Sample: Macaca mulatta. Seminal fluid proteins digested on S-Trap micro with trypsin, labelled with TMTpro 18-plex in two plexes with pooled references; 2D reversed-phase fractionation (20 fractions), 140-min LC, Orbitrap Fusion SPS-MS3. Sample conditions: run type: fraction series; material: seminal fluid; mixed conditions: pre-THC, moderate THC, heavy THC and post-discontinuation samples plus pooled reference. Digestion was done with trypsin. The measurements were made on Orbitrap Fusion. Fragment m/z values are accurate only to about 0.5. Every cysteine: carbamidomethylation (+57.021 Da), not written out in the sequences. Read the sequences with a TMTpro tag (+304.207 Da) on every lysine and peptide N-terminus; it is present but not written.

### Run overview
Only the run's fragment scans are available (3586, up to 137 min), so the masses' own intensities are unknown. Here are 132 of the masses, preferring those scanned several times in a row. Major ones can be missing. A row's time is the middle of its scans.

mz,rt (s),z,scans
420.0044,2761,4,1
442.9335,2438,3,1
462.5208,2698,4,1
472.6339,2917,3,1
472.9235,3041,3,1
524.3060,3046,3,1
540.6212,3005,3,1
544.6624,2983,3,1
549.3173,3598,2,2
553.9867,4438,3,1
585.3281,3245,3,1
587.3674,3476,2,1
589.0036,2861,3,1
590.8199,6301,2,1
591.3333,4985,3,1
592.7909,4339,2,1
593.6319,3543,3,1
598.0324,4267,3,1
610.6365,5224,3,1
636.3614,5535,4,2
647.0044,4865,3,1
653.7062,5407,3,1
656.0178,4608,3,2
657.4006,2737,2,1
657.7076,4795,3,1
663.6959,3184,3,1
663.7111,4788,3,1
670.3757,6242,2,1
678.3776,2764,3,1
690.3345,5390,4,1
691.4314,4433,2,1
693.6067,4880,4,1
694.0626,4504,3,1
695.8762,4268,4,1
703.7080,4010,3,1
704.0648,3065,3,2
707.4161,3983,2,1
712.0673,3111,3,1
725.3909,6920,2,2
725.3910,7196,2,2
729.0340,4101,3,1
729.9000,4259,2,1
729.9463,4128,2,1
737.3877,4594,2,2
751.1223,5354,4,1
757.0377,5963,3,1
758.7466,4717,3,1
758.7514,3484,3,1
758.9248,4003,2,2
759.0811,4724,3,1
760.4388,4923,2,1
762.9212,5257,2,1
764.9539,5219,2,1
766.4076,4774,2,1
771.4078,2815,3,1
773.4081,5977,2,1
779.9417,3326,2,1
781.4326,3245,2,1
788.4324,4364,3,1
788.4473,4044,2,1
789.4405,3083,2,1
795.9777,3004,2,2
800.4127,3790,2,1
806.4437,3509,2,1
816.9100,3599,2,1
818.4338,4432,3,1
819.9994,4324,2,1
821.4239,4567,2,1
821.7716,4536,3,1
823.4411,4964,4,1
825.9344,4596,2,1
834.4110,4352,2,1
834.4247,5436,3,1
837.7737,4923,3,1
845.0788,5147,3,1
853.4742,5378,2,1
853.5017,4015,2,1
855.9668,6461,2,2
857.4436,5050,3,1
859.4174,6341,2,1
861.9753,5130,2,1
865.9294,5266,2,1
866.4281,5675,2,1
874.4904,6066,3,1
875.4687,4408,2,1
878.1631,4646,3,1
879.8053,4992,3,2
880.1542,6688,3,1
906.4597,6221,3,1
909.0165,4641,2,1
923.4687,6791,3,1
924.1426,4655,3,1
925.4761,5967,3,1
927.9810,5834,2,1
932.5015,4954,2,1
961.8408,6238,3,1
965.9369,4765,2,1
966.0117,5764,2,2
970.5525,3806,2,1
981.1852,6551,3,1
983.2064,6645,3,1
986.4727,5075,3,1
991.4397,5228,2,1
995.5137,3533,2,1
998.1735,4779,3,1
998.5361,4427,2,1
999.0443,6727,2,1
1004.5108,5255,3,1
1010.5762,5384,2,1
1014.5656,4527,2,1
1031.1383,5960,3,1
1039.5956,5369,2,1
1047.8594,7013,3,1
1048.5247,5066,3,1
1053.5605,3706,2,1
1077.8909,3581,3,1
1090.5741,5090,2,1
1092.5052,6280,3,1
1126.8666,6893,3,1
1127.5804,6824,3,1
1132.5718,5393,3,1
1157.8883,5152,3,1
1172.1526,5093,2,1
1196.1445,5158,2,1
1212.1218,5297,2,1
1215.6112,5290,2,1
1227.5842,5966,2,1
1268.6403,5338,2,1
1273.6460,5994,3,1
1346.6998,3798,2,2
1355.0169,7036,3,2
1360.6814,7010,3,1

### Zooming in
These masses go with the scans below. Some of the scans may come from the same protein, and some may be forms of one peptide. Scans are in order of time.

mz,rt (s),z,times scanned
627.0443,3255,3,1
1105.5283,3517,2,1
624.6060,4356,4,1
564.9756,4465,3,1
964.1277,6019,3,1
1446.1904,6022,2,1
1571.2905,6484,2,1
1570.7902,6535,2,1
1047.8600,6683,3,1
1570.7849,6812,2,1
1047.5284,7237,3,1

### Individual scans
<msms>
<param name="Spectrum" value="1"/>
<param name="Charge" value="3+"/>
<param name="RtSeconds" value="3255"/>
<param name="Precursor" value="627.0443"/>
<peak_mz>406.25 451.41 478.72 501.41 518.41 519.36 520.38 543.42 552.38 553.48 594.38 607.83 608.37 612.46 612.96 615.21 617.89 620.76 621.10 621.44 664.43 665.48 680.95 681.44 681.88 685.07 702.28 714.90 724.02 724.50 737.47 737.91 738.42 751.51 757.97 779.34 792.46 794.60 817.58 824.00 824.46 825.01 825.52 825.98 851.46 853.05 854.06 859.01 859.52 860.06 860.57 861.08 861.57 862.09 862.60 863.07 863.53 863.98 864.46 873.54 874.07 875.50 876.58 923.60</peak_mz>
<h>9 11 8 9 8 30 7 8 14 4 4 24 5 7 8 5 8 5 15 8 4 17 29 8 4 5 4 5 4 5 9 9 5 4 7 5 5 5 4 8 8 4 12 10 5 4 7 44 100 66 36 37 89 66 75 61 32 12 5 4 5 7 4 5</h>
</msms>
Matches:
1. TLPPSREELTK (99%)
Peak identities: b2 519.36 | y9(2+) 680.95 | b8(2+) 607.83 | y3 665.48 | prec-18(3+) 621.10 | y2 552.38 | y1 451.41 | b1 406.25 | b2-18 501.41 | y10(2+) 737.47 | b7(2+) 543.42 | b2 13C 520.38 | y5 923.60 | b10(2+) 714.90 | y4 794.60 | b9(2+) 664.43 | y2 13C 553.48

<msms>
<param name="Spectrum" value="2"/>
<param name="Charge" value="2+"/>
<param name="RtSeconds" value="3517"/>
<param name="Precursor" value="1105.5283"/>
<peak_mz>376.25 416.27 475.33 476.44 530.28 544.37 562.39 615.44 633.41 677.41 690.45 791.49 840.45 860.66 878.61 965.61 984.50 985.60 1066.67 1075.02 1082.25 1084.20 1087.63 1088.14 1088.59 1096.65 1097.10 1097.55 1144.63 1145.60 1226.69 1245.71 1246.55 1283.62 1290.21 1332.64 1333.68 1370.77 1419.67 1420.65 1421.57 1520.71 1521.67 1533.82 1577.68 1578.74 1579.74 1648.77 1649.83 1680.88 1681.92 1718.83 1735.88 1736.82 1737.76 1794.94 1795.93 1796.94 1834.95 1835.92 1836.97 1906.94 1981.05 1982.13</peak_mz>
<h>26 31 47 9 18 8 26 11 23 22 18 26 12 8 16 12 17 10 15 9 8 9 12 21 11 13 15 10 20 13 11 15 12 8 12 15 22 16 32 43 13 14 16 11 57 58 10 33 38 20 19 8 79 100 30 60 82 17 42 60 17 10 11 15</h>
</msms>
Matches:
1. AVSAGTSSTCGSYFNPGSR (99%)
Peak identities: y17 13C 1736.82 | b15 13C 1795.93 | y17 1735.88 | b15 1794.94 | y15 13C 1578.74 | y15 1577.68 | b2 475.33 | y18 1834.95 | y16 13C 1649.83 | y16 1648.77 | y13 1419.67 | y4 416.27 | b3 562.39 | b1 376.25 | b6 791.49 | b4 633.41 | y6 677.41 | b14 1680.88 | y10 1144.63 | b14 13C 1681.92 | y5 530.28 | b5 690.45 | y9 984.50 | y14 13C 1521.67 | b12 1370.77 | b7 878.61 | y11 1245.71 | y12 1332.64 | b9 1066.67 | y14 1520.71 | prec-18(2+) 1096.65 | y10 13C 1145.60 | b8 965.61 | y11 13C 1246.55 | y7 840.45 | b13 1533.82 | b4-18 615.44 | b10 1226.69 | y9 13C 985.60 | b2 13C 476.44 | b7-18 860.66 | y17-17 1718.83 | b11 1283.62 | b3-18 544.37

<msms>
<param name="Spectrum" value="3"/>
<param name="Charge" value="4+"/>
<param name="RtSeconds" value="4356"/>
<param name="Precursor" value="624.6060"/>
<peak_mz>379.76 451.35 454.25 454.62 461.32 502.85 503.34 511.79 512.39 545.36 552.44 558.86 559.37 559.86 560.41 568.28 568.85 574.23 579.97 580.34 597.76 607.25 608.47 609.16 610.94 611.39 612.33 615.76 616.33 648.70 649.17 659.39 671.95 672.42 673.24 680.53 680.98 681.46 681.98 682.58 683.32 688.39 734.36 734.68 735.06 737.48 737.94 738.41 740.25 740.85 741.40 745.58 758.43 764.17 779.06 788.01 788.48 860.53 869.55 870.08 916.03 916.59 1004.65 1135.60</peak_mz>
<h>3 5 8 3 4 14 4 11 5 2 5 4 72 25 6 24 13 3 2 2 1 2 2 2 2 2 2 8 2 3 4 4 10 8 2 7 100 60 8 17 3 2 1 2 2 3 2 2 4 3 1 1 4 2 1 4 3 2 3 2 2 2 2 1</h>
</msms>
Relative to scan 1, the neutral mass is about 616.28 Da heavier. Shared peaks include that scan's y1, y2, y9(2+) and y10(2+).
Matches:
1. EPQVYTLPPSREELTK (99%)
Peak identities: y9(2+) 680.98 | b6(2+) 511.79 | y9-18(2+) 671.95 | y9(3+) 454.25 | y1 451.35 | y2 552.44 | y11(2+) 788.01 | b4 758.43 | a2 503.34 | b3 659.39 | y10(2+) 737.48 | y12(2+) 869.55 | b6-18 1004.65

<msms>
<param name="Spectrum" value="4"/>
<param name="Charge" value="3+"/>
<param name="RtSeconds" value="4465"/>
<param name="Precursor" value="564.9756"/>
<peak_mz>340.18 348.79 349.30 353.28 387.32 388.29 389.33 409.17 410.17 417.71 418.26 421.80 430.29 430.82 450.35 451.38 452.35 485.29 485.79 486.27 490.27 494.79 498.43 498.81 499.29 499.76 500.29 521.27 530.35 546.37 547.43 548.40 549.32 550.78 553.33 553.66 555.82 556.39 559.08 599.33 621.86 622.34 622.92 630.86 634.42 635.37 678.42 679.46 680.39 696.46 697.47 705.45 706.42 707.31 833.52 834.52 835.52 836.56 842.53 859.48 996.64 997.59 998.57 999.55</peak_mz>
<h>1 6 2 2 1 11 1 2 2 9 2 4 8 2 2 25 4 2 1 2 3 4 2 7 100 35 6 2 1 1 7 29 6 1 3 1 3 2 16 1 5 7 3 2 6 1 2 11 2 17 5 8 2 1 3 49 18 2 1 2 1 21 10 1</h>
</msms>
Matches:
1. SEIAEYMNK (99%)
Peak identities: b6(2+) 499.29 | b5 834.52 | y2-17 548.40 | y1 451.38 | b6 997.59 | b5 13C 835.52 | y3 696.46 | prec-18(3+) 559.08 | y3-17 679.46 | b6 13C 998.57 | b5(2+) 417.71 | y4(2+) 430.29 | b4 705.45 | y2-18 547.43 | y2-17 13C 549.32 | b3 634.42 | y3(2+) 348.79 | b8(2+) 621.86 | y3 13C 697.47 | y1 13C 452.35 | y5(2+) 494.79 | b6-18(2+) 490.27 | b7-18(2+) 555.82 | y3-17 13C 680.39 | b4 13C 706.42 | b4(2+) 353.28 | y4 859.48 | b3 13C 635.37

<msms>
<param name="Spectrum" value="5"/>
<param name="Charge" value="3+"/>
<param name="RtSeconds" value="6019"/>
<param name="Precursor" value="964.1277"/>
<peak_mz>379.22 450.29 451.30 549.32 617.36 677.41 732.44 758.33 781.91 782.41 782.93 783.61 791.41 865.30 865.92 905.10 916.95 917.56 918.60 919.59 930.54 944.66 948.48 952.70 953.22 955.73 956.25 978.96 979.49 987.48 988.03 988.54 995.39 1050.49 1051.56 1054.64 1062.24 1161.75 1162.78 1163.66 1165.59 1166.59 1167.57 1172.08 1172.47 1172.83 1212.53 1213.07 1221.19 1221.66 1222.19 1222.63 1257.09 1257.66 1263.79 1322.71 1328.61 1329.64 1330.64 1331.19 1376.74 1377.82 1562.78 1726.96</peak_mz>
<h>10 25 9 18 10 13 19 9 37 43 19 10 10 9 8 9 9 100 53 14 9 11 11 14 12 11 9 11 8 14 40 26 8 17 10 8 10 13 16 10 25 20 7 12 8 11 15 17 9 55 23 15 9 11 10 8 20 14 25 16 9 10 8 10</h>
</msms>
Matches:
1. NVVDGEPFTNWYDNGSNQVAFGR (99%)
Peak identities: y9-18 917.56 | b11(2+) 782.41 | y4 450.29 | b4 732.44 | y5 549.32 | b16(2+) 1050.49 | b8 or b18-18(2+) 1162.78 | y6 677.41 | y7 791.41 | b3 617.36 | b10 1377.82 | b12 1726.96 | b9 1263.79 | y3 379.22 | y4 13C 451.30 | y15(2+) 865.30 | b19(2+) 1221.19

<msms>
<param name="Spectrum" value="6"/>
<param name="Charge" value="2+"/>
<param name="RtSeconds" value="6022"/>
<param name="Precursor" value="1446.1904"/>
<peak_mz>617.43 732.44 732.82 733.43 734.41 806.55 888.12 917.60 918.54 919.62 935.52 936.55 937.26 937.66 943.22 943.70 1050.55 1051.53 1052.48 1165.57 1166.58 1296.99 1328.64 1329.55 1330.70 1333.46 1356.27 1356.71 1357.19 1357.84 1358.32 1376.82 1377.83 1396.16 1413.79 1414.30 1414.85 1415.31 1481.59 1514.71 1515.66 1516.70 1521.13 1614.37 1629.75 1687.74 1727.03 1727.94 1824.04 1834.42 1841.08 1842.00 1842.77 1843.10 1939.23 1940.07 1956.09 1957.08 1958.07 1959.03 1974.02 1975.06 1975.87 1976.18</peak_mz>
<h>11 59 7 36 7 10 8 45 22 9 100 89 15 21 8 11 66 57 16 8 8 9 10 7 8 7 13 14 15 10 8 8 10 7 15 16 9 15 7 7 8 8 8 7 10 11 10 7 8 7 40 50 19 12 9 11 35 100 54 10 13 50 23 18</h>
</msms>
Compared with scan 5, this peptide measures about 1.00 Da heavier. The peaks in common include scan 5's b3, b4, b10 and b12.
Matches:
1. NVVDGEPFTNWYDN[Deamidated]GSNQVAFGR (80%)
Peak identities: b14 1957.08 | y9 935.52 | y10 1050.55 | b4 732.44 | b14 13C 1958.07 | b13 1842.00 | y17 1974.02 | b3 617.43 | b10 1377.83 | b12 1727.03 | y12 1328.64 | y11 1165.57 | y13 13C 1515.66 | y12 13C 1329.55 | b12 13C 1727.94 | y13 1514.71

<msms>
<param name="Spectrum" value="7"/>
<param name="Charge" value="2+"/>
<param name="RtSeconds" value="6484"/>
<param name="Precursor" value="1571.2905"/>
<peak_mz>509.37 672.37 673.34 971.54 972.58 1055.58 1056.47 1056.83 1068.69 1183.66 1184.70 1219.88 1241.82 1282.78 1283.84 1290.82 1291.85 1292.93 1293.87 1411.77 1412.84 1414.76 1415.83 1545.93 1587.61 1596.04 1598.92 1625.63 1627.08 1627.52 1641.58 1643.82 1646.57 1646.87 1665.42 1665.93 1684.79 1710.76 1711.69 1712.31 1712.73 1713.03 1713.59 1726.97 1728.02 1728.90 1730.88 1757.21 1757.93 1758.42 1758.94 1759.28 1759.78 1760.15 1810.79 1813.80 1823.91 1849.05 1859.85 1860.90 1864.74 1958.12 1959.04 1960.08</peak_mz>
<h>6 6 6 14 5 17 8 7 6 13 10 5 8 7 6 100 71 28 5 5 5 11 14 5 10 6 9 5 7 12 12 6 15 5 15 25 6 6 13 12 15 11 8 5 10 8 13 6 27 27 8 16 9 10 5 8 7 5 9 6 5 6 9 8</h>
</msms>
Matches:
1. GFYPSDIVVEWESSGQ[Deamidated]PENTYK (60%)
2. GFYPSDIVVEWESSGQPEN[Deamidated]TYK (25%)
Too few site-determining ions to place the modification firmly.
Peak identities for the leading candidate: y6 1055.58 | b6 971.54 | y10 1415.83 | b8 1183.66 | y12 1730.88 | y7 1184.70 | y14 1959.04 | y13 1859.85 | y14 13C 1960.08 | y6 13C 1056.47 | y8 1241.82 | b9 1282.78 | y13 13C 1860.90 | b15 1958.12 | b9 13C 1283.84 | b3 672.37 | b2 509.37 | b10 1411.77 | b12 1726.97 | b10 13C 1412.84 | b6 13C 972.58

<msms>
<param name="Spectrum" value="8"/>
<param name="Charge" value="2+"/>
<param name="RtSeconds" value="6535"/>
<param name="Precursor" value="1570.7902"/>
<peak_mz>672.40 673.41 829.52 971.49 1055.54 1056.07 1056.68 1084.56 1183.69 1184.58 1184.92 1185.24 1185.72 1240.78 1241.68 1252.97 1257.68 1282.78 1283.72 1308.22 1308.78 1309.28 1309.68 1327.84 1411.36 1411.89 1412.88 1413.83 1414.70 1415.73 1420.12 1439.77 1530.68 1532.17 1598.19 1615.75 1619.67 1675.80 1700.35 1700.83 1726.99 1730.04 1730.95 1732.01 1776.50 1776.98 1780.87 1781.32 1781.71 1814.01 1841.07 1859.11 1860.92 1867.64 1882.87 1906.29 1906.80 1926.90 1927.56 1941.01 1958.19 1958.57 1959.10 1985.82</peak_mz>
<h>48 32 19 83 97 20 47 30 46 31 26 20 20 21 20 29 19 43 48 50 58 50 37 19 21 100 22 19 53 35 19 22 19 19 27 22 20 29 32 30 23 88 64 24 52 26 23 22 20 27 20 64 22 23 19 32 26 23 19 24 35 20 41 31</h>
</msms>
Matches:
1. GFYPSDIVVEWESSGQPENTYK (99%)
Peak identities: b10 1411.89 | y6 1055.54 | y12 1730.04 | b6 971.49 | y13 1859.11 | y12 13C 1730.95 | y10 1414.70 | b3 672.40 | y7 or b8 1183.69 | b9 1282.78 | y14 1958.19 | y10 13C 1415.73 | b7 1084.56 | b13 1814.01 | b12 1726.99 | b10 13C 1412.88 | y8 1240.78 | y8 13C 1241.68 | y9 1327.84 | y4 829.52 | b14-18 1882.87

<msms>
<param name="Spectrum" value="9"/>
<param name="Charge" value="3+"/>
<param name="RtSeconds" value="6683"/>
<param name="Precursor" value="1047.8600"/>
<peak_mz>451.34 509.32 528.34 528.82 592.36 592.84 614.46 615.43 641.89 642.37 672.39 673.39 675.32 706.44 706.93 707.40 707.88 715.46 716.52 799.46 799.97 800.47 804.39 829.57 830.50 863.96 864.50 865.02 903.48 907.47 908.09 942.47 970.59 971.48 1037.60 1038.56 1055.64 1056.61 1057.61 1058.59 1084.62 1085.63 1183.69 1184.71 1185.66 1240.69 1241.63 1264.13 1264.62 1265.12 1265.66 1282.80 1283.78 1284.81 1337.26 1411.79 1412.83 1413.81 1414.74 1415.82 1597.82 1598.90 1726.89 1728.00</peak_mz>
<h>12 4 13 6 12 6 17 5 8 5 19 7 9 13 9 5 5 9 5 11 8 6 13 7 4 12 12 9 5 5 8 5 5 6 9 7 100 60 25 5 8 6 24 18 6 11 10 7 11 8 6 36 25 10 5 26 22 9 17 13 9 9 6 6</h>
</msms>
Matches:
1. GFYPSDIVVEWESSGQPENTYK isolated at M+1 (50%)
2. GFYPSDIVVEWESSGQ[Deamidated]PENTYK (25%)
3. GFYPSDIVVEWESSGQPEN[Deamidated]TYK (10%)
Peak identities for the leading candidate: y6 1055.64 | y6 13C 1056.61 | b9 1282.80 | b10 1411.79 | b9 13C 1283.78 | y7 or b8 1183.69 | b10 13C 1412.83 | b3 672.39 | y10 1414.74 | y2 614.46 | b10(2+) 706.44 | y6(2+) 528.34 | y10 13C 1415.82 | y1 451.34 | y7(2+) or b8(2+) 592.36 | b12(2+) 863.96 | y8 1240.69 | b11(2+) 799.46 | y8 13C 1241.63 | b11 1597.82 | y3 715.46 | y6-18 1037.60 | b11 13C 1598.90 | b7 1084.62 | b9(2+) 641.89 | b3 13C 673.39 | b20(2+) 1264.13 | y4 829.57 | b12 13C 1728.00 | b6 971.48 | b12 1726.89 | b13(2+) 907.47 | y2 13C 615.43 | y3 13C 716.52 | y4 13C 830.50 | b2 509.32

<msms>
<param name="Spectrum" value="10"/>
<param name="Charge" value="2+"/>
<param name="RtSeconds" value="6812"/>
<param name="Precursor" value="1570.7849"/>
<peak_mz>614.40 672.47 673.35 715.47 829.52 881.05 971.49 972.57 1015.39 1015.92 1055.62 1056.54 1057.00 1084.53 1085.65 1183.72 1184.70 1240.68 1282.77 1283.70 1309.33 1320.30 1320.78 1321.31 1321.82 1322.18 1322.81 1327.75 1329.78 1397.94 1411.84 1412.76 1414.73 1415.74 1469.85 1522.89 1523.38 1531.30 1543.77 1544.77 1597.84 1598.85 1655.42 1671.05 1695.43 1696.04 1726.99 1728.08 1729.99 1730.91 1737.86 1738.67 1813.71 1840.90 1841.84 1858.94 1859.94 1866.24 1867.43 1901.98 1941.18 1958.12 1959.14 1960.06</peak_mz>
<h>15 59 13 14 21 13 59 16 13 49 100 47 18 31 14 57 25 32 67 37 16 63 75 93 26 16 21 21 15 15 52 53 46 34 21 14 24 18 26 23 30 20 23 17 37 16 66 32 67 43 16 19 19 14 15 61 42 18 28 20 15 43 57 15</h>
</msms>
The same precursor as scan 8, but 5 min later. Shared peaks include that scan's y4, y6, y8, y9, y10, y12, y13 and y14.
Matches:
1. GFYPSDIVVEWESSGQPENTYK (99%)
Peak identities: y6 1055.62 | b9 1282.77 | y12 1729.99 | b12 1726.99 | y13 1858.94 | b6 971.49 | b3 672.47 | y7 or b8 1183.72 | y14 13C 1959.14 | b10 13C 1412.76 | b10 1411.84 | y6 13C 1056.54 | y10 1414.73 | y14 1958.12 | y12 13C 1730.91 | y13 13C 1859.94 | b9 13C 1283.70 | y10 13C 1415.74 | b12 13C 1728.08 | y8 1240.68 | b7 1084.53 | b11 1597.84 | y11 1543.77 | y11 13C 1544.77 | y9 1327.75 | y4 829.52 | b11 13C 1598.85 | b6 13C 972.57 | y13-18 13C 1841.84 | y2 614.40 | y3 715.47 | y13-18 1840.90 | b3 13C 673.35

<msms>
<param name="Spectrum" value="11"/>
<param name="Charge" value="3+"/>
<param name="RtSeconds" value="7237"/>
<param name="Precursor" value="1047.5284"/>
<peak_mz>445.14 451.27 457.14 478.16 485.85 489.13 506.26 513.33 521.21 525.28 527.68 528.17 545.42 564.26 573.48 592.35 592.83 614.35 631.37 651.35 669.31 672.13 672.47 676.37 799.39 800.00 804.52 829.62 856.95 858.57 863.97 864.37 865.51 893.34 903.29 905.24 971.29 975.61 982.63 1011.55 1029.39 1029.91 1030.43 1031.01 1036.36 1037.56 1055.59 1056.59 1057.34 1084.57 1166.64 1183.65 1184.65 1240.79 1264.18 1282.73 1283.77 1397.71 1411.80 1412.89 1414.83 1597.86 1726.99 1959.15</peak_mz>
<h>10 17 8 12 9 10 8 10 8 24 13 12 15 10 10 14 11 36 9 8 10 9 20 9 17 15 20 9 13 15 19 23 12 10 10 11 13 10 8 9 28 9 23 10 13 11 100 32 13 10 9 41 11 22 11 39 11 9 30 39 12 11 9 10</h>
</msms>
Same neutral mass as scan 8, at another charge, but 12 min later. Recurring here: that scan's b7, b9, b10, b12, y4, y6, y8 and y10.
Matches:
1. GFYPSDIVVEWESSGQPENTYK (99%)
Peak identities: y6 1055.59 | y7 or b8 1183.65 | b9 1282.73 | y2 614.35 | y6 13C 1056.59 | b10 1411.80 | y15(2+) 1029.39 | b12(2+) 864.37 | y8 1240.79 | b3 672.47 | b11(2+) 799.39 | y1 451.27 | y7(2+) or b8(2+) 592.35 | y10 1414.83 | b9 13C 1283.77 | b11 1597.86 | b20(2+) 1264.18 | b7 1084.57 | b12 1726.99 | y4 829.62 | y10-17 1397.71 | y7-17 or b8-17 1166.64

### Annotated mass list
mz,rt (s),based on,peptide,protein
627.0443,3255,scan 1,TLPPSREELTK,IGHG1
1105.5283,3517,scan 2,AVSAGTSSTCGSYFNPGSR,AMY2B
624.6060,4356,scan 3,EPQVYTLPPSREELTK,IGHG1
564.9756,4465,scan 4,SEIAEYMNK,AMY2B
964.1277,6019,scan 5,NVVDGEPFTNWYDNGSNQVAFGR,AMY2B (or a close relative)
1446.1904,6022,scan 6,NVVDGEPFTNWYDN[Deamidated]GSNQVAFGR (uncertain),"AMY2B (or a close relative), if the peptide is right"
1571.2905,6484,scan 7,GFYPSDIVVEWESSGQ[Deamidated]PENTYK (site uncertain),IGHG1
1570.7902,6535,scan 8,GFYPSDIVVEWESSGQPENTYK,IGHG1
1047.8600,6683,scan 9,GFYPSDIVVEWESSGQPENTYK isolated at M+1 (modification uncertain),IGHG1
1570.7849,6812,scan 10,GFYPSDIVVEWESSGQPENTYK,IGHG1
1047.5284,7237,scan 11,GFYPSDIVVEWESSGQPENTYK,IGHG1

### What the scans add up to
- Scans 1, 3, 7, 8, 9, 10 and 11: 3 peptides of IGHG1*03 (IGHG1, A0AA48P936). These scans cover residues 230-245 and 256-277 of its 332 residues.
- Scans 2, 4 and 5: 3 peptides of Alpha-amylase (AMY2B, H9EX43). These scans cover residues 121-139, 192-200 and 414-436 of its 511 residues. 1 of the peptides could also come from a close relative. Scan 6 may belong here too.